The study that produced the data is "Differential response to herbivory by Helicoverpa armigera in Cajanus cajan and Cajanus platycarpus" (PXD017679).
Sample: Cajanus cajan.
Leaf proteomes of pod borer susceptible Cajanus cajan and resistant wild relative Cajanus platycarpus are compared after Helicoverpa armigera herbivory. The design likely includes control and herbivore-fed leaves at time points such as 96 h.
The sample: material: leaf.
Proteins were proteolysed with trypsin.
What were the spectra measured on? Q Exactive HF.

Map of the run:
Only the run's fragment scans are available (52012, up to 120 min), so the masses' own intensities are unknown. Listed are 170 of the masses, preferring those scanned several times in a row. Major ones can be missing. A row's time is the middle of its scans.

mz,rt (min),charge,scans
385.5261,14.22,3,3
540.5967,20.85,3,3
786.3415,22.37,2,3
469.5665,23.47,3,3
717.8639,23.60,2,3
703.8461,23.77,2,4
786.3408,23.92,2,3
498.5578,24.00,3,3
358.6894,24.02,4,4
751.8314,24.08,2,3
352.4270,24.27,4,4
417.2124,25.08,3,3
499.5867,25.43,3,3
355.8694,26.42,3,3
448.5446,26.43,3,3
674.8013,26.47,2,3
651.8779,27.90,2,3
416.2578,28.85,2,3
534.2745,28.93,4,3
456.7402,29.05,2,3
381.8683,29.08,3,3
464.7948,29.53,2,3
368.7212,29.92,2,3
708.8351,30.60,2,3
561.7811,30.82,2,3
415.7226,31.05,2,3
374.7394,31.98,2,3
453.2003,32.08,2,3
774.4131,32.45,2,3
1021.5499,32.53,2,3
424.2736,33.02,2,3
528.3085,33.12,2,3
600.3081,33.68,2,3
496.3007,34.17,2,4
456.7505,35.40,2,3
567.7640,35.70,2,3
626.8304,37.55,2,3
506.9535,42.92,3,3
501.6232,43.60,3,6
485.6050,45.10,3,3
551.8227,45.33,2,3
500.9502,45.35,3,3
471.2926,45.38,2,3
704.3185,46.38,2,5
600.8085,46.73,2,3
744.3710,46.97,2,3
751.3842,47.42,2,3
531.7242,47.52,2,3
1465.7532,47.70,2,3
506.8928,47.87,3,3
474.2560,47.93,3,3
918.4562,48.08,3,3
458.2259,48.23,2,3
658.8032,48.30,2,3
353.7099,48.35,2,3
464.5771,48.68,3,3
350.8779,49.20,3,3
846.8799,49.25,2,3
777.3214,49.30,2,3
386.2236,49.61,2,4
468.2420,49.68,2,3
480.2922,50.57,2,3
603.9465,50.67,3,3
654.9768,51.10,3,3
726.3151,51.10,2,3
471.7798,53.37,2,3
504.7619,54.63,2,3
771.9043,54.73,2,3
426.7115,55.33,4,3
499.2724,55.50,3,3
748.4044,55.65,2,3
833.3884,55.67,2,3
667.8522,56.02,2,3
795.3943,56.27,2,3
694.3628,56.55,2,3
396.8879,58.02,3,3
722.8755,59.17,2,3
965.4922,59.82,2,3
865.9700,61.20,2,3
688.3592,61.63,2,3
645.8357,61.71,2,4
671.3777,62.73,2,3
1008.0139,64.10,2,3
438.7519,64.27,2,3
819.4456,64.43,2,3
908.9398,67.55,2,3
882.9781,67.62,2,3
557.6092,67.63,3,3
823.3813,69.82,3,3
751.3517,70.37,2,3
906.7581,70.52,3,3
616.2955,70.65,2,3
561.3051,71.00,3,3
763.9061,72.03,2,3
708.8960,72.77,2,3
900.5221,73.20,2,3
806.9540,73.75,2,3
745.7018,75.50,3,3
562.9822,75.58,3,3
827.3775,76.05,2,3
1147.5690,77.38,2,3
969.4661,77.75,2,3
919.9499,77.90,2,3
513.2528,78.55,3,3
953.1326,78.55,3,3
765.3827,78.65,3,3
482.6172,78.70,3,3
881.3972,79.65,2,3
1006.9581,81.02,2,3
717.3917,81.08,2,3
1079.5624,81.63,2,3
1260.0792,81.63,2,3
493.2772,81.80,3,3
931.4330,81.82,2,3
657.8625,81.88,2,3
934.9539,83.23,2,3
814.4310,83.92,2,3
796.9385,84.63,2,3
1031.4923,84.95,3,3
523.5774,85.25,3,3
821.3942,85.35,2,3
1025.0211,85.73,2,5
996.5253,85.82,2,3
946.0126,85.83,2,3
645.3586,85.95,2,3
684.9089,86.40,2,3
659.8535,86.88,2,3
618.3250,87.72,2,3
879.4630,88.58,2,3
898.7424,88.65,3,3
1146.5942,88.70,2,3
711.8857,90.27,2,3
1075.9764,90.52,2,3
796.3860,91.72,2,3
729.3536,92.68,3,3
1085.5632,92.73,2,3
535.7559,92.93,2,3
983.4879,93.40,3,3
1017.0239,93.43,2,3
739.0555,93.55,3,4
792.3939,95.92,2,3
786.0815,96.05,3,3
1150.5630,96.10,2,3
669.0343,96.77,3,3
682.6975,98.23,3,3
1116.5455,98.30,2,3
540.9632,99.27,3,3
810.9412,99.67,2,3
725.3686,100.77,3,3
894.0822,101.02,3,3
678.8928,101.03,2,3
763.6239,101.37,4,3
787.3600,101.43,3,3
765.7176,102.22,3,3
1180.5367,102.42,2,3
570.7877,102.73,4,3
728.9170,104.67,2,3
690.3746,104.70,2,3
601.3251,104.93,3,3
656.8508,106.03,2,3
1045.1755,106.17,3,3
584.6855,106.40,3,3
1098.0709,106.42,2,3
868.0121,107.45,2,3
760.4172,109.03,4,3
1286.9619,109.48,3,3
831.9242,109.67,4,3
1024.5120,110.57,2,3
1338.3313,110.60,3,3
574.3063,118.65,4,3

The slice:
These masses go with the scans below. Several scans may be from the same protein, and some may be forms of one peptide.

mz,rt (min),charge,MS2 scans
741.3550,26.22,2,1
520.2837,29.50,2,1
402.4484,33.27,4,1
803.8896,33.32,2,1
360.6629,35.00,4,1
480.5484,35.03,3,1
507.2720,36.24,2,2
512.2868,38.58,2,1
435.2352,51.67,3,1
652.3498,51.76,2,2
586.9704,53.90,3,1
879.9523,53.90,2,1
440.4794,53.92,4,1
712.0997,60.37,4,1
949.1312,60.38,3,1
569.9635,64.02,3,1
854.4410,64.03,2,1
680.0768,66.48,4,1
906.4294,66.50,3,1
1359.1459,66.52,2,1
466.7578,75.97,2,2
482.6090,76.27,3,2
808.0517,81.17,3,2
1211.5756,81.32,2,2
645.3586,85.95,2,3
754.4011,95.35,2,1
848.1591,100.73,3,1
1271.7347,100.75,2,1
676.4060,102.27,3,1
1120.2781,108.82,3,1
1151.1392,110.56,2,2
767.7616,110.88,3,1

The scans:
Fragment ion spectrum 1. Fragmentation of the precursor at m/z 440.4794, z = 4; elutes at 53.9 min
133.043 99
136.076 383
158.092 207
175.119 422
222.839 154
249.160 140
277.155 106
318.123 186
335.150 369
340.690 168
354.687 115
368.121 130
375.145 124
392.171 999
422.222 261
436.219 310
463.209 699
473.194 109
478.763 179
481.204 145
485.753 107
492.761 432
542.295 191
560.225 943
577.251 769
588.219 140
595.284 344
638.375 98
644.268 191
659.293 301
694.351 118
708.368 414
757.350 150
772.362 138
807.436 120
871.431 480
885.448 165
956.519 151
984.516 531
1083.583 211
Explained peaks:
175.119: y1 +R
335.150: y2 +C[Carbamidomethyl]
392.171: y3 +G
463.209: y4 +A
577.251: y5 +N
595.284: b5
708.368: b6 +I
354.687: b6 2+
871.431: b7 +Y
436.219: b7 2+
984.516: b8 +L
492.761: b8 2+
1083.583: b9 +V
542.295: b9 2+
158.092: y1-NH3
318.123: y2-NH3
375.145: y3-NH3
560.225: y5-NH3
659.293: y6-NH3
956.519: a8
249.160: internal IY-CO
277.155: internal IY
368.121: internal DDH
481.204: internal DDHI
133.043: imm C(cam)
136.076: imm Y
Proposed sequence: VKDDHIYLVVNAGC[Carbamidomethyl]R
Match probability: 99%
From: Aminomethyltransferase (KK1_004552, A0A151STU4)

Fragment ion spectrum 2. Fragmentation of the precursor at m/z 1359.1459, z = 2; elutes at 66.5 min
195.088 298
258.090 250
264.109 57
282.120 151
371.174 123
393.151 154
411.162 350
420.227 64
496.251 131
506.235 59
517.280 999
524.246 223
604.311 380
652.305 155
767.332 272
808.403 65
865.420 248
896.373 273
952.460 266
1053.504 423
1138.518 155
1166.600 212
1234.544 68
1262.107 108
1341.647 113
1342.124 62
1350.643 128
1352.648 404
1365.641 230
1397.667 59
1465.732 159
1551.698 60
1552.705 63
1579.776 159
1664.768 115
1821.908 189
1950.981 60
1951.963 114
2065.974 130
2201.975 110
Explained peaks:
420.227: y3 +C[Carbamidomethyl]LK
517.280: y4 +P
604.311: y5 +S
808.403: y7 +GF
865.420: y8 +G
952.460: y9 +S
1053.504: y10 +T
1352.648: y13 +GEI
1465.732: y14 +I
1579.776: y15 +N
1821.908: y18 +GGK
2065.974: y20 +DE
1262.107: y24 2+
195.088: b2 +GH
282.120: b3 +S
411.162: b4 +E
524.246: b5 +I
652.305: b6 +Q
767.332: b7 +D
896.373: b8 +E
1138.518: b11 +GGK
1365.641: b13 +NI
1551.698: b15 +GE
264.109: b3-H2O
393.151: b4-H2O
506.235: b5-H2O
1234.544: b12-H2O
496.251: a5
1350.643: p-NH3 2+
258.090: internal PC[Carbamidomethyl]
371.174: internal PC[Carbamidomethyl]L
1552.705: b15 13C
Proposed sequence: GHSEIQDEGGKNIGEITSGGFSPC[Carbamidomethyl]LK
Match probability: 99%
From: Aminomethyltransferase (KK1_004552, A0A151STU4)

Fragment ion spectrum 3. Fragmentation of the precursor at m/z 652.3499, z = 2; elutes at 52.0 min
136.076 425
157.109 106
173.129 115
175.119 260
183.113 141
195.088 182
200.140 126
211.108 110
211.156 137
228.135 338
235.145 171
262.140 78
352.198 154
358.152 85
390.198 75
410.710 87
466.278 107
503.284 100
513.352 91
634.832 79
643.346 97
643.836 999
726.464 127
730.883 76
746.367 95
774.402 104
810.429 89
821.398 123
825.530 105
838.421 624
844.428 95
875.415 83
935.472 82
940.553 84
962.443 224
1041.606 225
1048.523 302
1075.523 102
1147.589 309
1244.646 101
Explained peaks:
175.119: y1 +R
466.278: y4 +PPP
844.428: y8
1048.523: y10 +GF
1147.589: y11 +V
838.421: b8
935.472: b9 +P
157.109: y1-H2O
352.198: y3-NH3
821.398: b8-NH3
410.710: b8-H2O 2+
810.429: a8
643.346: p-H2O 2+
643.836: p-NH3 2+
Proposed sequence: RVGFFSSGPPPR
Match probability: 99%
From: Aminomethyltransferase (KK1_004552, A0A151STU4)

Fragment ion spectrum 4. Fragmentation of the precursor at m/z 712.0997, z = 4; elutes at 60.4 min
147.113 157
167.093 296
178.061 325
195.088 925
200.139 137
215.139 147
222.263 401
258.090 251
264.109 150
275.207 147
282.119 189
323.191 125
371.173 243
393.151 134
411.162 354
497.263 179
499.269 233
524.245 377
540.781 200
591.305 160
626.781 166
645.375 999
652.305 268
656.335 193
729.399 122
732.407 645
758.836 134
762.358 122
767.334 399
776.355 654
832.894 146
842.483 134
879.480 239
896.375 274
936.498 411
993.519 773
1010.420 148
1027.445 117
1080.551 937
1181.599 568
Relative to scan 2, the neutral mass is about 128.09 Da heavier. Shared peaks include scan 2's b2, b3, b4, b5, b6, b7 and b8. Shifted by that mass: that scan's y4 to 645.375 (y5 here), y5 to 732.407 (y6 here), y7 to 936.498 (y8 here), y8 to 993.519 (y9 here), y9 to 1080.551 (y10 here).
Explained peaks:
147.113: y1 +K
275.207: y2 +K
645.375: y5 +PC[Carbamidomethyl]L
323.191: y5 2+
732.407: y6 +S
879.480: y7 +F
936.498: y8 +G
993.519: y9 +G
497.263: y9 2+
1080.551: y10 +S
540.781: y10 2+
1181.599: y11 +T
591.305: y11 2+
195.088: b2 +GH
282.119: b3 +S
411.162: b4 +E
524.245: b5 +I
652.305: b6 +Q
767.334: b7 +D
896.375: b8 +E
1010.420: b10 +GG
626.781: b12 2+ +KN
776.355: b15 2+ +IGE
832.894: b16 2+ +I
264.109: b3-H2O
393.151: b4-H2O
167.093: a2
215.139: internal IT
258.090: internal PC[Carbamidomethyl]
371.173: internal PC[Carbamidomethyl]L
499.269: internal PC[Carbamidomethyl]LK
Proposed sequence: GHSEIQDEGGKNIGEITSGGFSPC[Carbamidomethyl]LKK
Match probability: 99%
From: Aminomethyltransferase (KK1_004552, A0A151STU4)

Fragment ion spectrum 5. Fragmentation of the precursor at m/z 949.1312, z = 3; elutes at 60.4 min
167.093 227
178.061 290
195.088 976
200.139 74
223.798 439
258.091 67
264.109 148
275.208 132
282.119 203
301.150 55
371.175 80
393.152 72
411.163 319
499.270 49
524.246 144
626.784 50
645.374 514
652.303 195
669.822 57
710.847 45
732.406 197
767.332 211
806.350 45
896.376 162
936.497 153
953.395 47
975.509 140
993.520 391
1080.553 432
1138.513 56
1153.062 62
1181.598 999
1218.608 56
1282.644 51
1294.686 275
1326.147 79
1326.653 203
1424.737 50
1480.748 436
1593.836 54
Same neutral mass as scan 4, in a different charge state and at about the same time. Recurring here: that scan's b12 2+, y2, y5, y6, y8, y9, y10 and y11.
Explained peaks:
275.208: y2 +KK
645.374: y5 +PC[Carbamidomethyl]L
732.406: y6 +S
936.497: y8 +GF
993.520: y9 +G
1080.553: y10 +S
1181.598: y11 +T
1294.686: y12 +I
1480.748: y14 +GE
1593.836: y15 +I
975.509: y19 2+
1282.644: y24 2+
1326.147: y25 2+ +S
195.088: b2 +GH
282.119: b3 +S
411.163: b4 +E
524.246: b5 +I
652.303: b6 +Q
767.332: b7 +D
896.376: b8 +E
953.395: b9 +G
1138.513: b11 +GK
626.784: b12 2+ +N
1153.062: y22-NH3 2+
264.109: b3-H2O
393.152: b4-H2O
167.093: a2
258.091: internal PC[Carbamidomethyl]
371.175: internal PC[Carbamidomethyl]L
499.270: internal PC[Carbamidomethyl]LK
1326.653: y25 2+ 13C
Proposed sequence: GHSEIQDEGGKNIGEITSGGFSPC[Carbamidomethyl]LKK
Match probability: 99%
From: Aminomethyltransferase (KK1_004552, A0A151STU4)

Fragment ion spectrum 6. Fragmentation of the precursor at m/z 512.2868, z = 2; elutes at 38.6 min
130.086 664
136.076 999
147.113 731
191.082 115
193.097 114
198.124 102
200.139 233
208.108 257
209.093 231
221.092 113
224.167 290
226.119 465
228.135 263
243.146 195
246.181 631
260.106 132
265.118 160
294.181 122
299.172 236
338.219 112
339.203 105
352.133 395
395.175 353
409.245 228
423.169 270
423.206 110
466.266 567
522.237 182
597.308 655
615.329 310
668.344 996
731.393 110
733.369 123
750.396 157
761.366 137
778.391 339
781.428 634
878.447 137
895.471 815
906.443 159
Explained peaks:
147.113: y1 +K
246.181: y2 +V
409.245: y3 +Y
466.266: y4 +G
597.308: y5 +M
668.344: y6 +A
781.428: y7 +I
895.471: y8 +N
243.146: b2 +KN
615.329: b6
778.391: b7 +Y
130.086: y1-NH3
878.447: y8-NH3
226.119: b2-NH3
338.219: b3-H2O
339.203: b3-NH3
761.366: b7-NH3
750.396: a7
193.097: internal GY-CO
200.139: internal NI-CO
221.092: internal GY
228.135: internal NI
260.106: internal AMG
299.172: internal NIA
352.133: internal MGY
423.169: internal AMGY
136.076: imm Y
Proposed sequence: KNIAMGYVK
Match probability: 99%
From: Aminomethyltransferase (KK1_004552, A0A151STU4)

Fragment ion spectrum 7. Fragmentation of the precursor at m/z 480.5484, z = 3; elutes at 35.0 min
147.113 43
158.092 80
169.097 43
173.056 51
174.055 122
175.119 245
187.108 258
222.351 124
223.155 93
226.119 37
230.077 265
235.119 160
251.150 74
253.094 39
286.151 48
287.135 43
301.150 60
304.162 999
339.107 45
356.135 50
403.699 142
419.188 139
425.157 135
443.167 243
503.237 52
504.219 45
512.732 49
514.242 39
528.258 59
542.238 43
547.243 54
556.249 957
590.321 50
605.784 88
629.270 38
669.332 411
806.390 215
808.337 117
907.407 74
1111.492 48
Explained peaks:
175.119: y1 +R
304.162: y2 +E
419.188: y3 +D
556.249: y4 +H
669.332: y5 +I
806.390: y6 +H
403.699: y6 2+
512.732: y7 2+ +W[Dioxidation]
1111.492: y8 +S
605.784: y9 2+ +V
230.077: b3 +GGD
158.092: y1-NH3
286.151: y2-H2O
287.135: y2-NH3
504.219: y7-NH3 2+
547.243: y8-H2O 2+
169.097: internal VS-H2O
173.056: internal GD
187.108: internal VS
223.155: internal HI-CO
251.150: internal HI
253.094: internal HD
356.135: internal W[Dioxidation]H
425.157: internal SW[Dioxidation]H-H2O
443.167: internal SW[Dioxidation]H
503.237: internal HIHD
542.238: internal VSW[Dioxidation]H
Proposed sequence: GGDVSW[Dioxidation]HIHDER
Match probability: 90%
From: Aminomethyltransferase (KK1_004552, A0A151STU4)

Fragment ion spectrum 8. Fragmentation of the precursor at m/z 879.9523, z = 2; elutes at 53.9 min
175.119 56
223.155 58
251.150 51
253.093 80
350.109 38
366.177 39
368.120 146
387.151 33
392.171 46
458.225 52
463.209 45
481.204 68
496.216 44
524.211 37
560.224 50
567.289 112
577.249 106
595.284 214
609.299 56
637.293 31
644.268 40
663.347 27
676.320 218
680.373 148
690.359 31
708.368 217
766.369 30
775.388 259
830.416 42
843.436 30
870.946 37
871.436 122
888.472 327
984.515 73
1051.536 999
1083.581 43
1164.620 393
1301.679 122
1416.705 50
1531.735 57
Same neutral mass as scan 1, in a different charge state and at about the same time. The peaks in common include that scan's b6, b7, b8, b9, y1, y3, y4 and y5.
Explained peaks:
175.119: y1 +R
392.171: y3 +GC[Carbamidomethyl]
463.209: y4 +A
577.249: y5 +N
676.320: y6 +V
775.388: y7 +V
888.472: y8 +L
1051.536: y9 +Y
1164.620: y10 +I
1301.679: y11 +H
1416.705: y12 +D
1531.735: y13 +D
766.369: y13 2+
830.416: y14 2+ +K
458.225: b4
595.284: b5 +H
708.368: b6 +I
871.436: b7 +Y
984.515: b8 +L
1083.581: b9 +V
560.224: y5-NH3
690.359: b6-H2O
567.289: a5
680.373: a6
843.436: a7
870.946: p-H2O 2+
223.155: internal HI-CO
251.150: internal HI
253.093: internal DH
366.177: internal DHI
368.120: internal DDH
481.204: internal DDHI
496.216: internal KDDH
Proposed sequence: VKDDHIYLVVNAGC[Carbamidomethyl]R
Match probability: 99%
From: Aminomethyltransferase (KK1_004552, A0A151STU4)

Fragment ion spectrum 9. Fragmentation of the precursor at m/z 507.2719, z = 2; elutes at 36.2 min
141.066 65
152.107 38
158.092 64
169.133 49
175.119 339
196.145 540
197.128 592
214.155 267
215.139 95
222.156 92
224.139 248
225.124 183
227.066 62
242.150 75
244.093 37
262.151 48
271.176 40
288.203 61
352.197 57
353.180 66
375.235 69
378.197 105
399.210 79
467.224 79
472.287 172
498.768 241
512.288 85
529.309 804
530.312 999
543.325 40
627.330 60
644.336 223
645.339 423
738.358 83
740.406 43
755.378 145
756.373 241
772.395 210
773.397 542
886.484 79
Explained peaks:
175.119: y1 +R
288.203: y2 +I
375.235: y3 +S
472.287: y4 +P
529.309: y5 +G
644.336: y6 +D
772.395: y7 +Q
242.150: b2 +QL
158.092: y1-NH3
271.176: y2-NH3
512.288: y5-NH3
224.139: b2-H2O
225.124: b2-NH3
352.197: b3-H2O
353.180: b3-NH3
467.224: b4-H2O
214.155: a2
244.093: internal QD
Proposed sequence: QLQDGPSIR
Match probability: 99%
From: Aminomethyltransferase (KK1_004552, A0A151STU4)

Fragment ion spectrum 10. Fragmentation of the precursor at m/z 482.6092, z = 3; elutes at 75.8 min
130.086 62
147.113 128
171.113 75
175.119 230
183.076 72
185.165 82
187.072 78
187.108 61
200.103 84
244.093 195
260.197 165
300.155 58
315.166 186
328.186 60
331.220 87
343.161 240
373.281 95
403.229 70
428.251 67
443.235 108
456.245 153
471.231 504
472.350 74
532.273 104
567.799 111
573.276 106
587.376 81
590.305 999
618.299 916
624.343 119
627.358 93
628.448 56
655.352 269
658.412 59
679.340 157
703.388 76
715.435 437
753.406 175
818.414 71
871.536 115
Explained peaks:
147.113: y1 +K
260.197: y2 +L
373.281: y3 +I
472.350: y4 +V
587.376: y5 +D
658.412: y6 +A
715.435: y7 +G
471.231: b5
618.299: b6 +F
130.086: y1-NH3
443.235: a5
590.305: a6
244.093: internal EGG
328.186: internal DVI
343.161: internal GADV
Proposed sequence: RAEGGFLGADVILK
Match probability: 99%
From: Aminomethyltransferase (KK1_004552, A0A151STU4)
Likely co-fragmented peptide: RAQLGEIFELDR (3+, m/z 482.93): y1 175.119, y3 403.229, y4 532.273, b6 655.352, y5 679.340

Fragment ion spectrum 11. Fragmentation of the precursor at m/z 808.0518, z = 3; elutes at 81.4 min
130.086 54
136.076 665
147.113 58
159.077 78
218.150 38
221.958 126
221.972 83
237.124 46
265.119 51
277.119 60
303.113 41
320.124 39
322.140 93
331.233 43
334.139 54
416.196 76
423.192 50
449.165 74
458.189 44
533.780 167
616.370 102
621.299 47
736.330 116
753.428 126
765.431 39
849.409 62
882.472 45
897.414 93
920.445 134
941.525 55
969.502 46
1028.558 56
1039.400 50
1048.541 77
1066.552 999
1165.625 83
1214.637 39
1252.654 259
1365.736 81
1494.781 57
Explained peaks:
147.113: y1 +K
218.150: y2 +A
331.233: y3 +L
616.370: y6 +GLD
753.428: y7 +H
882.472: y8 +E
969.502: y9 +S
1066.552: y10 +P
533.780: y10 2+
1165.625: y11 +V
1252.654: y12 +S
1365.736: y13 +I
1494.781: y14 +E
159.077: b2 +TG
322.140: b3 +Y
423.192: b4 +T
130.086: y1-NH3
1048.541: y10-H2O
1039.400: b10-H2O
237.124: internal YT-CO
265.119: internal YT
277.119: internal FE
320.124: internal DGF
334.139: internal GFE
449.165: internal EDGF
621.299: internal PSEHGL
136.076: imm Y
Proposed sequence: TGYTGEDGFEISVPSEHGLDLAK
Match probability: 99%
From: Aminomethyltransferase (KK1_004552, A0A151STU4)

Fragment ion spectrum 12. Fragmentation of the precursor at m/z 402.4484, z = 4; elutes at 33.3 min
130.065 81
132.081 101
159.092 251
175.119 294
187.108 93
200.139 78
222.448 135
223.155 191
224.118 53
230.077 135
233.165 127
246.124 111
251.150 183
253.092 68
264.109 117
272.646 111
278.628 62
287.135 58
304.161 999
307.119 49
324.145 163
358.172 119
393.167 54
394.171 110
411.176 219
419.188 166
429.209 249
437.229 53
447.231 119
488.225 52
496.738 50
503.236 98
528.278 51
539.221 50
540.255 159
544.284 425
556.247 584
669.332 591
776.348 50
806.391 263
Against scan 7, the neutral mass is about 167.14 Da heavier. The peaks in common include scan 7's y1, y2, y3, y4, y5 and y6.
Explained peaks:
175.119: y1 +R
304.161: y2 +E
419.188: y3 +D
556.247: y4 +H
278.628: y4 2+
669.332: y5 +I
806.391: y6 +H
496.738: y7 2+ +W
540.255: y8 2+ +S
200.139: b2 +AK
429.209: b5 +GGD
528.278: b6 +V
287.135: y2-NH3
539.221: y4-NH3
488.225: y7-NH3 2+
187.108: internal VS
223.155: internal HI-CO
230.077: internal GGD
251.150: internal HI
253.092: internal HD
324.145: internal WH
358.172: internal KGGD
393.167: internal SWH-H2O
411.176: internal SWH
437.229: internal WHI
503.236: internal HIHD
159.092: imm W
Proposed sequence: AKGGDVSWHIHDER
Match probability: 99%
From: Aminomethyltransferase (KK1_004552, A0A151STU4)

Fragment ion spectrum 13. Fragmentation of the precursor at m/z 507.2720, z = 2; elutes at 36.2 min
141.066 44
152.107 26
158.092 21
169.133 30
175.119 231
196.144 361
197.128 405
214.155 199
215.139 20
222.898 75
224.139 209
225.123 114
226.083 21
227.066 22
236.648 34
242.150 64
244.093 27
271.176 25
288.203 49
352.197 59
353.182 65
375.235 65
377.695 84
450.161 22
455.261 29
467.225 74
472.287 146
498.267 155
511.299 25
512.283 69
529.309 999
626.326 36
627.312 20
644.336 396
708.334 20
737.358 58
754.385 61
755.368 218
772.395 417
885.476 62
Same precursor as scan 9 and at about the same time. Recurring here: that scan's b2, y1, y2, y3, y4, y5, y6 and y7.
Explained peaks:
175.119: y1 +R
288.203: y2 +I
375.235: y3 +S
472.287: y4 +P
236.648: y4 2+
529.309: y5 +G
644.336: y6 +D
772.395: y7 +Q
885.476: y8 +L
242.150: b2 +QL
158.092: y1-NH3
271.176: y2-NH3
455.261: y4-NH3
511.299: y5-H2O
512.283: y5-NH3
626.326: y6-H2O
627.312: y6-NH3
754.385: y7-H2O
755.368: y7-NH3
377.695: y7-H2O 2+
224.139: b2-H2O
225.123: b2-NH3
352.197: b3-H2O
353.182: b3-NH3
467.225: b4-H2O
708.334: b7-H2O
214.155: a2
498.267: p-H2O 2+
244.093: internal QD
Proposed sequence: QLQDGPSIR
Match probability: 99%
From: Aminomethyltransferase (KK1_004552, A0A151STU4)

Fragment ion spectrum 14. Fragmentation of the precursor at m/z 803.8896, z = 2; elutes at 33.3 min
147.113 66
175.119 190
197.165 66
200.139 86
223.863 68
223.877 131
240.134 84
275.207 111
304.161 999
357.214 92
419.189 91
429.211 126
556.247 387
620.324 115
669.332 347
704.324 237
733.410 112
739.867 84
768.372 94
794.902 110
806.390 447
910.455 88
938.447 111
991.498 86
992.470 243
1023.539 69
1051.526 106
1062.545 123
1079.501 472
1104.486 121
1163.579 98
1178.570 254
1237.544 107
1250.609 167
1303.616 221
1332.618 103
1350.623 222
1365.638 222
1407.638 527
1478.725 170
The same neutral mass as scan 12, at another charge and at about the same time. The peaks in common include that scan's b2, b5, y1, y2, y3, y4, y5 and y6.
Explained peaks:
175.119: y1 +R
304.161: y2 +E
419.189: y3 +D
556.247: y4 +H
669.332: y5 +I
806.390: y6 +H
992.470: y7 +W
1079.501: y8 +S
1178.570: y9 +V
1350.623: y11 +GD
1407.638: y12 +G
704.324: y12 2+
768.372: y13 2+ +K
200.139: b2 +AK
429.211: b5 +GGD
938.447: b9
1051.526: b10 +I
1303.616: b12 +HD
1332.618: y11-H2O
240.134: b3-NH3
910.455: a9
1023.539: a10
Proposed sequence: AKGGDVSWHIHDER
Match probability: 99%
From: Aminomethyltransferase (KK1_004552, A0A151STU4)

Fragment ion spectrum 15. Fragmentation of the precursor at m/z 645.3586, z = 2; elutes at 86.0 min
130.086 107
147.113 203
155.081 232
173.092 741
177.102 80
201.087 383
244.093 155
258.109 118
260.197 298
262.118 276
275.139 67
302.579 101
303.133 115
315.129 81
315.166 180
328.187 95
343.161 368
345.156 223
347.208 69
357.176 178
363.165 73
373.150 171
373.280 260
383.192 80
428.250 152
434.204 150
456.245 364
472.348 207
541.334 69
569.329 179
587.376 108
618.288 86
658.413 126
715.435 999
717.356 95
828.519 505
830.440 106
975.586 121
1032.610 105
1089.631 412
Against scan 10, the neutral mass is about 156.10 Da lighter. Shared peaks include that scan's y1, y2, y3, y4, y5, y6 and y7. Shifted by that mass: scan 10's b5 to 315.129 (b4 here).
Explained peaks:
147.113: y1 +K
260.197: y2 +L
373.280: y3 +I
472.348: y4 +V
587.376: y5 +D
658.413: y6 +A
715.435: y7 +G
828.519: y8 +L
975.586: y9 +F
1032.610: y10 +G
1089.631: y11 +G
201.087: b2 +AE
258.109: b3 +G
315.129: b4 +G
130.086: y1-NH3
173.092: a2
244.093: internal EGG
262.118: internal GGF
328.187: internal DVI
343.161: internal GADV
357.176: internal LGAD
Proposed sequence: AEGGFLGADVILK
Match probability: 99%
From: Aminomethyltransferase (KK1_004552, A0A151STU4)

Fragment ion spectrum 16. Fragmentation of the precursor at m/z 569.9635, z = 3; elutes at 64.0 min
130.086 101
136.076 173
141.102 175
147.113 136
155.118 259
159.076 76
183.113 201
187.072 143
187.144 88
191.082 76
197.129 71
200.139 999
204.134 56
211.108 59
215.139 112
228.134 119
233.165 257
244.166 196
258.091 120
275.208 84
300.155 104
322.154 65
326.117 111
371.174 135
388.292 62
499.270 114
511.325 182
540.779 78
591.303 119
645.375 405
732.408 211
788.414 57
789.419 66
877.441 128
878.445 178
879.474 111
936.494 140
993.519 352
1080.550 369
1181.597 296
Against scan 4, this peptide measures about 1137.50 Da lighter. Shared peaks include that scan's y6, y7, y8, y9, y10, y10 2+, y11 and y11 2+.
Explained peaks:
147.113: y1 +K
275.208: y2 +K
388.292: y3 +L
645.375: y5 +PC[Carbamidomethyl]
732.408: y6 +S
879.474: y7 +F
936.494: y8 +G
993.519: y9 +G
1080.550: y10 +S
540.779: y10 2+
1181.597: y11 +T
591.303: y11 2+
228.134: b2 +NI
130.086: y1-NH3
788.414: y15-H2O 2+
211.108: b2-NH3
200.139: a2
159.076: internal GE-CO
187.072: internal GE
187.144: internal IT-CO
197.129: internal IT-H2O
215.139: internal IT
258.091: internal PC[Carbamidomethyl]
300.155: internal IGE
371.174: internal PC[Carbamidomethyl]L
499.270: internal PC[Carbamidomethyl]LK
Proposed sequence: NIGEITSGGFSPC[Carbamidomethyl]LKK
Match probability: 99%
From: Aminomethyltransferase (KK1_004552, A0A151STU4)

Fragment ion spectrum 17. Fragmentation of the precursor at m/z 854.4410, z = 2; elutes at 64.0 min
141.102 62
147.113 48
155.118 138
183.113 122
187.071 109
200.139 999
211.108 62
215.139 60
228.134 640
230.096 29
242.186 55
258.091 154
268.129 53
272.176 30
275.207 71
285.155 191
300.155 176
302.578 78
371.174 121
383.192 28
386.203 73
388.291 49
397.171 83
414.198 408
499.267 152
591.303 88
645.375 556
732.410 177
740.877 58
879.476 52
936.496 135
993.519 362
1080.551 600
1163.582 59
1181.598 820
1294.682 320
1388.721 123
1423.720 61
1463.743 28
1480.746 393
The same neutral mass as scan 16, at another charge and at about the same time. The peaks in common include scan 16's y5, y6, y7, y8, y9, y10, y11 and y11 2+.
Explained peaks:
147.113: y1 +K
275.207: y2 +K
388.291: y3 +L
645.375: y5 +PC[Carbamidomethyl]
732.410: y6 +S
879.476: y7 +F
936.496: y8 +G
993.519: y9 +G
1080.551: y10 +S
1181.598: y11 +T
591.303: y11 2+
1294.682: y12 +I
1423.720: y13 +E
1480.746: y14 +G
740.877: y14 2+
228.134: b2 +NI
285.155: b3 +G
414.198: b4 +E
1163.582: y11-H2O
211.108: b2-NH3
268.129: b3-NH3
397.171: b4-NH3
200.139: a2
386.203: a4
187.071: internal GE
215.139: internal IT
230.096: internal PC[Carbamidomethyl]-CO
242.186: internal LK
258.091: internal PC[Carbamidomethyl]
300.155: internal IGE
371.174: internal PC[Carbamidomethyl]L
499.267: internal PC[Carbamidomethyl]LK
Proposed sequence: NIGEITSGGFSPC[Carbamidomethyl]LKK
Match probability: 99%
From: Aminomethyltransferase (KK1_004552, A0A151STU4)

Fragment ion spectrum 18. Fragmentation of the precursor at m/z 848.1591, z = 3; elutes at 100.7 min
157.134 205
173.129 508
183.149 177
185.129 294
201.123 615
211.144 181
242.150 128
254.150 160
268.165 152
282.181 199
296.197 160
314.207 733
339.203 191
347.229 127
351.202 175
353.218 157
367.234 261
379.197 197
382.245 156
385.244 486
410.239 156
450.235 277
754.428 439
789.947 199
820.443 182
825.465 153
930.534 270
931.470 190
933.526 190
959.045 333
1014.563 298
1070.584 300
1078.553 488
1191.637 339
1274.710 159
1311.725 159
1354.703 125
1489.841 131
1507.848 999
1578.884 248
Explained peaks:
347.229: y3 +LSK
820.443: y7
933.526: y8 +L
1070.584: y9 +H
1311.725: y11 +LQ
1507.848: y13 +PV
754.428: y13 2+
1578.884: y14 +A
789.947: y14 2+
825.465: y15 2+ +A
930.534: y17 2+ +PL
959.045: y18 2+ +G
201.123: b2 +SL
314.207: b3 +L
385.244: b4 +A
1489.841: y13-H2O
1014.563: y19-NH3 2+
296.197: b3-H2O
367.234: b4-H2O
173.129: a2
157.134: internal LA-CO
183.149: internal PL-CO
185.129: internal LA
211.144: internal PL
242.150: internal LQ
268.165: internal GPL
282.181: internal PLA
339.203: internal GPLA
353.218: internal PLAA
Proposed sequence: SLLALQGPLAAPVLQHLTKEDLSK
Match probability: 99%
From: Aminomethyltransferase (KK1_004552, A0A151STU4)

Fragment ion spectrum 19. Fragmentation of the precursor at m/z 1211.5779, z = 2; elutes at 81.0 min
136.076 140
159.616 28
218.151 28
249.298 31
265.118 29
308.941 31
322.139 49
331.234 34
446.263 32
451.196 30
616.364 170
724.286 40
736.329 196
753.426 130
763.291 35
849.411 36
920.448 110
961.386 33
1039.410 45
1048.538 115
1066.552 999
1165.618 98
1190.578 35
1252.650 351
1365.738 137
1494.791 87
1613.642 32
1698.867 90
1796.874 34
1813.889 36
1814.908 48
The same neutral mass as scan 11, at another charge and at about the same time. Shared peaks include that scan's y3, y6, y7, y10, y11, y12, y13 and y14.
Explained peaks:
218.151: y2 +AK
331.234: y3 +L
446.263: y4 +D
616.364: y6 +GL
753.426: y7 +H
1066.552: y10 +PSE
1165.618: y11 +V
1252.650: y12 +S
1365.738: y13 +I
1494.791: y14 +E
1698.867: y16 +GF
1813.889: y17 +D
322.139: b3 +TGY
724.286: b7
1048.538: y10-H2O
1796.874: y17-NH3
763.291: b8-H2O
1039.410: b10-H2O
265.118: internal YT
451.196: internal PSEH
136.076: imm Y
Proposed sequence: TGYTGEDGFEISVPSEHGLDLAK
Match probability: 99%
From: Aminomethyltransferase (KK1_004552, A0A151STU4)

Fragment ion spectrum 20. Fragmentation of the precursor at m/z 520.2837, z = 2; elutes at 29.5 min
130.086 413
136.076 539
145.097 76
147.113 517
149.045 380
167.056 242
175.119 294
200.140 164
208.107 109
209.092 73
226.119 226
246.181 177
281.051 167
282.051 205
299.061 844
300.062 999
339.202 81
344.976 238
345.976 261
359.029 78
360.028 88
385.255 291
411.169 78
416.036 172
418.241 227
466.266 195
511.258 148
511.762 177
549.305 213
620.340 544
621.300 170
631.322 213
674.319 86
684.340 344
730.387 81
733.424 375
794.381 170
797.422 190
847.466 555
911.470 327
Against scan 6, this peptide measures about 15.99 Da heavier. Shared peaks include that scan's y1, y2 and y4. Shifted by that mass: that scan's b6 to 631.322, b7 to 794.381, y6 to 684.340, y7 to 797.422, y8 to 911.470.
Explained peaks:
147.113: y1 +K
246.181: y2 +V
466.266: y4 +GY
684.340: y6 +AM[Oxidation]
797.422: y7 +I
911.470: y8 +N
631.322: b6
794.381: b7 +Y
130.086: y1-NH3
549.305: y5-CH4SO
620.340: y6-CH4SO
733.424: y7-CH4SO
847.466: y8-CH4SO
226.119: b2-NH3
339.202: b3-NH3
730.387: b7-CH4SO
136.076: imm Y
Proposed sequence: KNIAM[Oxidation]GYVK
Match probability: 99%
From: Aminomethyltransferase (KK1_004552, A0A151STU4)

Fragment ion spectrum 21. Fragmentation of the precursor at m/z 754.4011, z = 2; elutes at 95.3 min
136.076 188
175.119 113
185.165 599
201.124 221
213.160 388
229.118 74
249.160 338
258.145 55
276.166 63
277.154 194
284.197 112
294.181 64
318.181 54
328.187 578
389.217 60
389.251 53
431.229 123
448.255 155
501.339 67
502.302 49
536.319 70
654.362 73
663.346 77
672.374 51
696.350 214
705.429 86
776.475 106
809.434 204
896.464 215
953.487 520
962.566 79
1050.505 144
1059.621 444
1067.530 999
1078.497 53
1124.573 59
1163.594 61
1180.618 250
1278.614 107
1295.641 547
Explained peaks:
175.119: y1 +R
276.166: y2 +T
389.251: y3 +L
536.319: y4 +F
696.350: y5 +C[Carbamidomethyl]
809.434: y6 +L
896.464: y7 +S
953.487: y8 +G
1067.530: y9 +N
1180.618: y10 +I
1295.641: y11 +D
213.160: b2 +VL
328.187: b3 +D
1050.505: y9-NH3
1163.594: y10-NH3
1278.614: y11-NH3
185.165: a2
201.124: internal SL
229.118: internal LD
258.145: internal GSL
Proposed sequence: VLDINGSLC[Carbamidomethyl]FLTR
Match probability: 99%
From: Aminomethyltransferase (KK1_004552, A0A151STU4)

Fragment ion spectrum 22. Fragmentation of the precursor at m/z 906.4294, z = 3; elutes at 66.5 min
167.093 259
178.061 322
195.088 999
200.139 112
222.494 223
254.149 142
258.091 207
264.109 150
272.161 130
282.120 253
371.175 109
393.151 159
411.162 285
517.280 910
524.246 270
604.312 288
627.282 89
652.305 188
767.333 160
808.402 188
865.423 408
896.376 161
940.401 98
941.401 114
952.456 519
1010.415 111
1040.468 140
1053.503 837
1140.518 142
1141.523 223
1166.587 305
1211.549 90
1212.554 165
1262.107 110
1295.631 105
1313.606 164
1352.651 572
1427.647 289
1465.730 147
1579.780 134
Same neutral mass as scan 2, in a different charge state and at about the same time. Recurring here: scan 2's y7, y8, y9, y10, y13, y14, y15 and y24 2+.
Explained peaks:
517.280: y4
604.312: y5 +S
808.402: y7 +GF
865.423: y8 +G
952.456: y9 +S
1053.503: y10 +T
1166.587: y11 +I
1295.631: y12 +E
1352.651: y13 +G
1465.730: y14 +I
1579.780: y15 +N
1262.107: y24 2+
195.088: b2 +GH
282.120: b3 +S
411.162: b4 +E
524.246: b5 +I
652.305: b6 +Q
767.333: b7 +D
896.376: b8 +E
1010.415: b10 +GG
264.109: b3-H2O
393.151: b4-H2O
167.093: a2
258.091: internal PC[Carbamidomethyl]
371.175: internal PC[Carbamidomethyl]L
Proposed sequence: GHSEIQDEGGKNIGEITSGGFSPC[Carbamidomethyl]LK
Match probability: 99%
From: Aminomethyltransferase (KK1_004552, A0A151STU4)
Likely co-fragmented peptide: GITINTATVEYETENR (2+, m/z 905.94): b3 272.161, y7 940.401, y9 1140.518, y10 1211.549

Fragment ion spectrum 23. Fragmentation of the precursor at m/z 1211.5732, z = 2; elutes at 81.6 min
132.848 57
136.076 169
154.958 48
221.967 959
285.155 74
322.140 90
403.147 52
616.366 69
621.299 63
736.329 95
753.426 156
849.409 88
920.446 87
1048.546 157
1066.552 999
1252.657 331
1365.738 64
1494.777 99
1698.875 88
Same neutral mass as scan 11, at another charge and at about the same time. Recurring here: scan 11's b3, y6, y7, y10, y12, y13 and y14.
Explained peaks:
616.366: y6
753.426: y7 +H
1066.552: y10 +PSE
1252.657: y12 +SV
1365.738: y13 +I
1494.777: y14 +E
1698.875: y16 +GF
322.140: b3 +TGY
1048.546: y10-H2O
403.147: internal TGED
621.299: internal PSEHGL
136.076: imm Y
Proposed sequence: TGYTGEDGFEISVPSEHGLDLAK
Match probability: 90%
From: Aminomethyltransferase (KK1_004552, A0A151STU4)

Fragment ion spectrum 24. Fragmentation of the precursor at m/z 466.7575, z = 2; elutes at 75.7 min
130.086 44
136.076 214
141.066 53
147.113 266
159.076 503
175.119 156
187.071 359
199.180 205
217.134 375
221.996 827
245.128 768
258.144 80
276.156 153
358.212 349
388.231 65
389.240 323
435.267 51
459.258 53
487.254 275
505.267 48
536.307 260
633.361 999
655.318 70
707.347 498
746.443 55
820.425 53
Explained peaks:
147.113: y1 +K
276.156: y2 +E
389.240: y3 +L
536.307: y4 +F
633.361: y5 +P
746.443: y6 +I
187.071: b2 +DA
130.086: y1-NH3
258.144: y2-H2O
159.076: a2
217.134: internal PF-CO
245.128: internal PF
358.212: internal IPF
487.254: internal PFLE
Proposed sequence: DAIPFLEK
Match probability: 99%
From: Aminomethyltransferase (KK1_004552, A0A151STU4)

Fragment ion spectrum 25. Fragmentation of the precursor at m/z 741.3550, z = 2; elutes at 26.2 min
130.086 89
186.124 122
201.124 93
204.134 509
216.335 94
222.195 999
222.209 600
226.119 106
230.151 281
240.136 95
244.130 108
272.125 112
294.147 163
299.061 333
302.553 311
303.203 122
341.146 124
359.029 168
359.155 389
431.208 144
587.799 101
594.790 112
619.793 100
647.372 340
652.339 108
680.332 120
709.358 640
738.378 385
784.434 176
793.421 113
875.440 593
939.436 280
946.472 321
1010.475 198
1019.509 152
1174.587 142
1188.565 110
Explained peaks:
294.147: y2 +M[Oxidation]K
431.208: y3 +H
939.436: y7
1010.475: y8 +A
619.793: y10 2+ +DL
244.130: b2 +DK
359.155: b3 +D
680.332: b6 +LAH
793.421: b7 +I
1188.565: b10 +EEH
594.790: b10 2+
130.086: y1-NH3
230.151: y2-CH4SO
738.378: y6-CH4SO
875.440: y7-CH4SO
946.472: y8-CH4SO
1174.587: y10-CH4SO
587.799: y10-CH4SO 2+
226.119: b2-H2O
341.146: b3-H2O
652.339: a6
709.358: p-CH4SO 2+
Proposed sequence: DKDLAHIEEHM[Oxidation]K
Match probability: 99%
From: Aminomethyltransferase (KK1_004552, A0A151STU4)

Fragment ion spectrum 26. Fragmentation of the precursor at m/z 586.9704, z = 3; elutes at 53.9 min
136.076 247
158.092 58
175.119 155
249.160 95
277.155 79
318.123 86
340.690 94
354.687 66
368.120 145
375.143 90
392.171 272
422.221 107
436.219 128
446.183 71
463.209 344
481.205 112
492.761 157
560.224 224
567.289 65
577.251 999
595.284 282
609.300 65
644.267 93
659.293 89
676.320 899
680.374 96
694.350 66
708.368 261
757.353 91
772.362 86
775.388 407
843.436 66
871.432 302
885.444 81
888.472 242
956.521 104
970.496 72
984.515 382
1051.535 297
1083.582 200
The same neutral mass as scan 8, at another charge and at about the same time. Shared peaks include that scan's y1, y3, y4, y5, y6, y7, y8 and y9.
Explained peaks:
175.119: y1 +R
392.171: y3 +GC[Carbamidomethyl]
463.209: y4 +A
577.251: y5 +N
676.320: y6 +V
775.388: y7 +V
888.472: y8 +L
1051.535: y9 +Y
595.284: b5
708.368: b6 +I
354.687: b6 2+
871.432: b7 +Y
436.219: b7 2+
984.515: b8 +L
492.761: b8 2+
1083.582: b9 +V
158.092: y1-NH3
318.123: y2-NH3
375.143: y3-NH3
446.183: y4-NH3
560.224: y5-NH3
659.293: y6-NH3
567.289: a5
680.374: a6
843.436: a7
956.521: a8
249.160: internal IY-CO
277.155: internal IY
368.120: internal DDH
481.205: internal DDHI
136.076: imm Y
Proposed sequence: VKDDHIYLVVNAGC[Carbamidomethyl]R
Match probability: 99%
From: Aminomethyltransferase (KK1_004552, A0A151STU4)

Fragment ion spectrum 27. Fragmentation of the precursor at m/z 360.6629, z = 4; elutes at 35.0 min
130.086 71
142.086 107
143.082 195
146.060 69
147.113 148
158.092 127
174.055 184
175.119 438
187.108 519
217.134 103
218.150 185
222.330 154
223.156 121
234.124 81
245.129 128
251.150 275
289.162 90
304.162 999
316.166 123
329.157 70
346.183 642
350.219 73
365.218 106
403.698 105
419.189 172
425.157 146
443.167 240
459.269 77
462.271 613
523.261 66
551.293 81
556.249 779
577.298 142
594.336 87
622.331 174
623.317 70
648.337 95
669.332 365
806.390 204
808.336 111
The same neutral mass as scan 7, at another charge and at about the same time. Shared peaks include scan 7's y1, y2, y3, y4, y5, y6 and y6 2+.
Explained peaks:
175.119: y1 +R
304.162: y2 +E
419.189: y3 +D
556.249: y4 +H
669.332: y5 +I
806.390: y6 +H
403.698: y6 2+
158.092: y1-NH3
425.157: internal SW[Dioxidation]H-H2O
443.167: internal SW[Dioxidation]H
Proposed sequence: GGDVSW[Dioxidation]HIHDER
Match probability: 80%
From: Aminomethyltransferase (KK1_004552, A0A151STU4), if the peptide is right

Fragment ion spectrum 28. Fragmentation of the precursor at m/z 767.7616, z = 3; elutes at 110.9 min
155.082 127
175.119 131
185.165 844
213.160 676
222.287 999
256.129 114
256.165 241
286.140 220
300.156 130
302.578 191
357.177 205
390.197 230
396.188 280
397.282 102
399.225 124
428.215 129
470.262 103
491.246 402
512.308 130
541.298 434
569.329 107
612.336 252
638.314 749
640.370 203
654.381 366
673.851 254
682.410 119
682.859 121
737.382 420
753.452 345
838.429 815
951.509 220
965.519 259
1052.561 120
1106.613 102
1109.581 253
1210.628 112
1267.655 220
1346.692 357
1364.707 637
Explained peaks:
390.197: y3 +NEK
491.246: y4 +T
638.314: y5 +F
737.382: y6 +V
838.429: y7 +T
951.509: y8 +L
1052.561: y9 +T
1109.581: y10 +G
1210.628: y11 +T
1267.655: y12 +G
1364.707: y13 +P
682.859: y13 2+
213.160: b2 +LV
397.282: b4 +IA
512.308: b5 +D
682.410: b7 +VA
753.452: b8 +A
1346.692: y13-H2O
673.851: y13-H2O 2+
185.165: a2
155.082: internal PG
256.129: internal PGT
256.165: internal AAL
286.140: internal ADV
300.156: internal IAD
357.177: internal ADVA
399.225: internal VIAD
Proposed sequence: LVIADVAALAPGTGTLTVFTNEK
Match probability: 99%
From: Aminomethyltransferase (KK1_004552, A0A151STU4)

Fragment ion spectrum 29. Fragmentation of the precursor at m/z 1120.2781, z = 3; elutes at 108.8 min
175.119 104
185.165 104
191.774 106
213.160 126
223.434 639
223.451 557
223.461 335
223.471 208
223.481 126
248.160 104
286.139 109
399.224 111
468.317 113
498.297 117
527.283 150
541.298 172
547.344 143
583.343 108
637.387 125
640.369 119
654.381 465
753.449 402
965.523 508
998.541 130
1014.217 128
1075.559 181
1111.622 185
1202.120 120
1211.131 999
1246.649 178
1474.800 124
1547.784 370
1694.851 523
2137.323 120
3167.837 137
Explained peaks:
248.160: y2 +TK
547.344: y5 +SVI
1075.559: y11
1547.784: y15
1694.851: y16 +F
1211.131: y24 2+
1246.649: y25 2+ +A
213.160: b2 +LV
753.449: b8
1202.120: y24-H2O 2+
185.165: a2
286.139: internal ADV
399.224: internal VIAD
527.283: internal PGTGTL
Proposed sequence: LVIADVAALAPGTGTLTVFTNEKGGAIDDSVITK via the M+1 peak
Match probability: 90%
From: Aminomethyltransferase (KK1_004552, A0A151STU4)

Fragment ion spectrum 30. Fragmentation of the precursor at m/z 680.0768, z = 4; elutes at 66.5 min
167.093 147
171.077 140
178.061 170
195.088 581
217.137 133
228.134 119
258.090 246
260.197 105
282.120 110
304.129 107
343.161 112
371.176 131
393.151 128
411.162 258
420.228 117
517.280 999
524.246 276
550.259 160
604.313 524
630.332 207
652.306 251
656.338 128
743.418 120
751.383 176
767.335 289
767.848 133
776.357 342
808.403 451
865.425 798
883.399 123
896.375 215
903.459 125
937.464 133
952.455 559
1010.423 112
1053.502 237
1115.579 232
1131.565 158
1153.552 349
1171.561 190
The same neutral mass as scan 2, at another charge and at about the same time. Recurring here: scan 2's b8, y3, y4, y5, y7, y8, y9 and y10.
Explained peaks:
260.197: y2 +LK
420.228: y3 +C[Carbamidomethyl]
517.280: y4 +P
604.313: y5 +S
751.383: y6 +F
808.403: y7 +G
865.425: y8 +G
952.455: y9 +S
1053.502: y10 +T
195.088: b2 +GH
282.120: b3 +S
411.162: b4 +E
524.246: b5 +I
652.306: b6 +Q
767.335: b7 +D
896.375: b8 +E
1010.423: b10 +GG
776.357: b15 2+
393.151: b4-H2O
767.848: b15-NH3 2+
167.093: a2
228.134: internal NI
258.090: internal PC[Carbamidomethyl]
371.176: internal PC[Carbamidomethyl]L
Proposed sequence: GHSEIQDEGGKNIGEITSGGFSPC[Carbamidomethyl]LK
Match probability: 99%
From: Aminomethyltransferase (KK1_004552, A0A151STU4)

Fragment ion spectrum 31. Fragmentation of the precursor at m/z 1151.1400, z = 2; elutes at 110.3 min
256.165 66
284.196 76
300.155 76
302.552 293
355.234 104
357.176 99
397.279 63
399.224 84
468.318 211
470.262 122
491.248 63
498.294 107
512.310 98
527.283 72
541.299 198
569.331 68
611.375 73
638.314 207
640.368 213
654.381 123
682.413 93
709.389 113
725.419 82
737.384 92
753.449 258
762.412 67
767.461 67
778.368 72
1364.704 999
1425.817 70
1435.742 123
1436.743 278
The same neutral mass as scan 28, in a different charge state. Shared peaks include that scan's b4, b5, b7, b8, y4, y5, y6 and y13.
Explained peaks:
491.248: y4
638.314: y5 +F
737.384: y6 +V
1364.704: y13
1435.742: y14 +A
397.279: b4
512.310: b5 +D
611.375: b6 +V
682.413: b7 +A
753.449: b8 +A
256.165: internal AAL
284.196: internal VIA
300.155: internal IAD
355.234: internal VAAL
357.176: internal ADVA
399.224: internal VIAD
527.283: internal PGTGTL
Proposed sequence: LVIADVAALAPGTGTLTVFTNEK
Match probability: 90%
From: Aminomethyltransferase (KK1_004552, A0A151STU4)

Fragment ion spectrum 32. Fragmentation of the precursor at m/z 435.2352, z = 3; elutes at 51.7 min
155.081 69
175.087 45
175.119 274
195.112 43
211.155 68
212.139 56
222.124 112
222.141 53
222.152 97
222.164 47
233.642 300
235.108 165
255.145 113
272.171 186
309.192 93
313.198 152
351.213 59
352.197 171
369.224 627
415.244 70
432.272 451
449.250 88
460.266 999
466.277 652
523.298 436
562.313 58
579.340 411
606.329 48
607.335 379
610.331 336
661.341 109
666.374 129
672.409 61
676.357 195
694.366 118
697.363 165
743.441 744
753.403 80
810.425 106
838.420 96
Same neutral mass as scan 3, in a different charge state and at about the same time. Shared peaks include that scan's b8, y1 and y4.
Explained peaks:
175.119: y1 +R
272.171: y2 +P
369.224: y3 +P
466.277: y4 +P
233.642: y4 2+
523.298: y5 +G
610.331: y6 +S
697.363: y7 +S
313.198: b3 +RVG
460.266: b4 +F
607.335: b5 +F
694.366: b6 +S
838.420: b8 +SG
255.145: y2-NH3
351.213: y3-H2O
352.197: y3-NH3
449.250: y4-NH3
222.124: b4-NH3 2+
676.357: b6-H2O
432.272: a4
579.340: a5
666.374: a6
810.425: a8
155.081: internal GP
195.112: internal PP
235.108: internal FS
Proposed sequence: RVGFFSSGPPPR
Match probability: 99%
From: Aminomethyltransferase (KK1_004552, A0A151STU4)

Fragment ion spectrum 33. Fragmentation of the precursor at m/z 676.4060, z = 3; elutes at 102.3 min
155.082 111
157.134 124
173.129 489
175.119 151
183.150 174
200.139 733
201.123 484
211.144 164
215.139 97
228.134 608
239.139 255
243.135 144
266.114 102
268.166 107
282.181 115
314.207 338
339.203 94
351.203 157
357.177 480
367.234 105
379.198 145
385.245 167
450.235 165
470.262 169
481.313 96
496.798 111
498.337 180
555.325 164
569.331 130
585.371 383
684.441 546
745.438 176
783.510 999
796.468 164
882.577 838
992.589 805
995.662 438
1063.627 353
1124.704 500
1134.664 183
Relative to scan 18, this peptide measures about 515.26 Da lighter. Recurring here: that scan's b2, b3 and b4. Moved by the same mass, divided by the ion's charge: that scan's y9 to 555.325 (y4 here), y11 to 796.468 (y6 here), y13 to 992.589 (y8 here), y13 2+ to 496.798 (y8 2+ here), y14 to 1063.627 (y9 here).
Explained peaks:
555.325: y4
796.468: y6 +LQ
992.589: y8 +PV
496.798: y8 2+
1063.627: y9 +A
1134.664: y10 +A
201.123: b2 +SL
314.207: b3 +L
385.245: b4 +A
367.234: b4-H2O
173.129: a2
268.166: internal GPL
282.181: internal PLA
339.203: internal GPLA
745.438: internal PVLQH[Carbamidomethyl]L
Proposed sequence: SLLALQGPLAAPVLQH[Carbamidomethyl]LTK
Match probability: 65%
Could also be: SLLALQGPLAAPVLQHLTK[Carbamidomethyl], 10%
From: Aminomethyltransferase (KK1_004552, A0A151STU4), if the peptide is right

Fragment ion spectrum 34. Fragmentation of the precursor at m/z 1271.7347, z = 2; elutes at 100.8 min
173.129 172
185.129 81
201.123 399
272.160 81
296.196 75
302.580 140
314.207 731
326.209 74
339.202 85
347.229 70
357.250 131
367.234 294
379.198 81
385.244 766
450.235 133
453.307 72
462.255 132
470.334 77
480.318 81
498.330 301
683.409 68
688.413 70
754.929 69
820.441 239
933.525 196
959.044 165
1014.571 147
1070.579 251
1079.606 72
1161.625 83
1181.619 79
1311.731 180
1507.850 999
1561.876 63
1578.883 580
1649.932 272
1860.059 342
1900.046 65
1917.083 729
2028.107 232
Same neutral mass as scan 18, at another charge and at about the same time. The peaks in common include that scan's y3, y7, y8, y9, y11, y13, y14 and y18 2+.
Explained peaks:
347.229: y3 +LSK
462.255: y4 +D
820.441: y7 +TKE
933.525: y8 +L
1070.579: y9 +H
1311.731: y11 +LQ
1507.850: y13 +PV
1578.883: y14 +A
1649.932: y15 +A
1860.059: y17 +PL
1917.083: y18 +G
959.044: y18 2+
1079.606: y20 2+ +LQ
201.123: b2 +SL
314.207: b3 +L
385.244: b4 +A
498.330: b5 +L
683.409: b7 +QG
1181.619: y10-NH3
1900.046: y18-NH3
2028.107: y19-NH3
296.196: b3-H2O
367.234: b4-H2O
480.318: b5-H2O
173.129: a2
357.250: a4
470.334: a5
185.129: internal LA
339.202: internal GPLA
688.413: internal PVLQHL
Proposed sequence: SLLALQGPLAAPVLQHLTKEDLSK
Match probability: 99%
From: Aminomethyltransferase (KK1_004552, A0A151STU4)

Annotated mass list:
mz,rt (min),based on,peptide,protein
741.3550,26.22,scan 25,DKDLAHIEEHM[Oxidation]K,Aminomethyltransferase (A0A151STU4)
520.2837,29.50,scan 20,KNIAM[Oxidation]GYVK,Aminomethyltransferase (A0A151STU4)
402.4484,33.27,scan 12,AKGGDVSWHIHDER,Aminomethyltransferase (A0A151STU4)
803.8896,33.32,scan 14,AKGGDVSWHIHDER,Aminomethyltransferase (A0A151STU4)
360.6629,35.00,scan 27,GGDVSW[Dioxidation]HIHDER (uncertain),"Aminomethyltransferase (A0A151STU4), if the peptide is right"
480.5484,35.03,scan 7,GGDVSW[Dioxidation]HIHDER,Aminomethyltransferase (A0A151STU4)
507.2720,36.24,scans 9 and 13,QLQDGPSIR,Aminomethyltransferase (A0A151STU4)
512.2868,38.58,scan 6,KNIAMGYVK,Aminomethyltransferase (A0A151STU4)
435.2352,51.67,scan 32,RVGFFSSGPPPR,Aminomethyltransferase (A0A151STU4)
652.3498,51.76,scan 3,RVGFFSSGPPPR,Aminomethyltransferase (A0A151STU4)
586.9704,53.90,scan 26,VKDDHIYLVVNAGC[Carbamidomethyl]R,Aminomethyltransferase (A0A151STU4)
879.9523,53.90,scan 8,VKDDHIYLVVNAGC[Carbamidomethyl]R,Aminomethyltransferase (A0A151STU4)
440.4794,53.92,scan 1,VKDDHIYLVVNAGC[Carbamidomethyl]R,Aminomethyltransferase (A0A151STU4)
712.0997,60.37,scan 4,GHSEIQDEGGKNIGEITSGGFSPC[Carbamidomethyl]LKK,Aminomethyltransferase (A0A151STU4)
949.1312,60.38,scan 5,GHSEIQDEGGKNIGEITSGGFSPC[Carbamidomethyl]LKK,Aminomethyltransferase (A0A151STU4)
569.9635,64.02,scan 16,NIGEITSGGFSPC[Carbamidomethyl]LKK,Aminomethyltransferase (A0A151STU4)
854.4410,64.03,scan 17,NIGEITSGGFSPC[Carbamidomethyl]LKK,Aminomethyltransferase (A0A151STU4)
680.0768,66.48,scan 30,GHSEIQDEGGKNIGEITSGGFSPC[Carbamidomethyl]LK,Aminomethyltransferase (A0A151STU4)
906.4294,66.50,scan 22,GHSEIQDEGGKNIGEITSGGFSPC[Carbamidomethyl]LK,Aminomethyltransferase (A0A151STU4)
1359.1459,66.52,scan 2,GHSEIQDEGGKNIGEITSGGFSPC[Carbamidomethyl]LK,Aminomethyltransferase (A0A151STU4)
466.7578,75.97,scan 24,DAIPFLEK,Aminomethyltransferase (A0A151STU4)
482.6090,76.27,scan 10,RAEGGFLGADVILK,Aminomethyltransferase (A0A151STU4)
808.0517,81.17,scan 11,TGYTGEDGFEISVPSEHGLDLAK,Aminomethyltransferase (A0A151STU4)
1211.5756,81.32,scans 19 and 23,TGYTGEDGFEISVPSEHGLDLAK,Aminomethyltransferase (A0A151STU4)
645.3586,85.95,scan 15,AEGGFLGADVILK,Aminomethyltransferase (A0A151STU4)
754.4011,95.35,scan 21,VLDINGSLC[Carbamidomethyl]FLTR,Aminomethyltransferase (A0A151STU4)
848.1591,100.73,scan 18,SLLALQGPLAAPVLQHLTKEDLSK,Aminomethyltransferase (A0A151STU4)
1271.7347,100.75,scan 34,SLLALQGPLAAPVLQHLTKEDLSK,Aminomethyltransferase (A0A151STU4)
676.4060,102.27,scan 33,SLLALQGPLAAPVLQH[Carbamidomethyl]LTK (uncertain),"Aminomethyltransferase (A0A151STU4), if the peptide is right"
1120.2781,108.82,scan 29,LVIADVAALAPGTGTLTVFTNEKGGAIDDSVITK via the M+1 peak,Aminomethyltransferase (A0A151STU4)
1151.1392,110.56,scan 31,LVIADVAALAPGTGTLTVFTNEK,Aminomethyltransferase (A0A151STU4)
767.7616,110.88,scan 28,LVIADVAALAPGTGTLTVFTNEK,Aminomethyltransferase (A0A151STU4)

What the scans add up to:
- Scans 1, 2, 3, 4, 5, 6, 7, 8, 9, 10, 11, 12, 13, 14, 15, 16, 17, 18, 19, 20, 21, 22, 23, 24, 25, 26, 28, 29, 30, 31, 32 and 34: 18 peptides of Aminomethyltransferase (KK1_004552, A0A151STU4). These scans cover residues 95-163, 167-204, 212-247 and 301-370 of its 407 residues. Scans 27 and 33 may belong here too.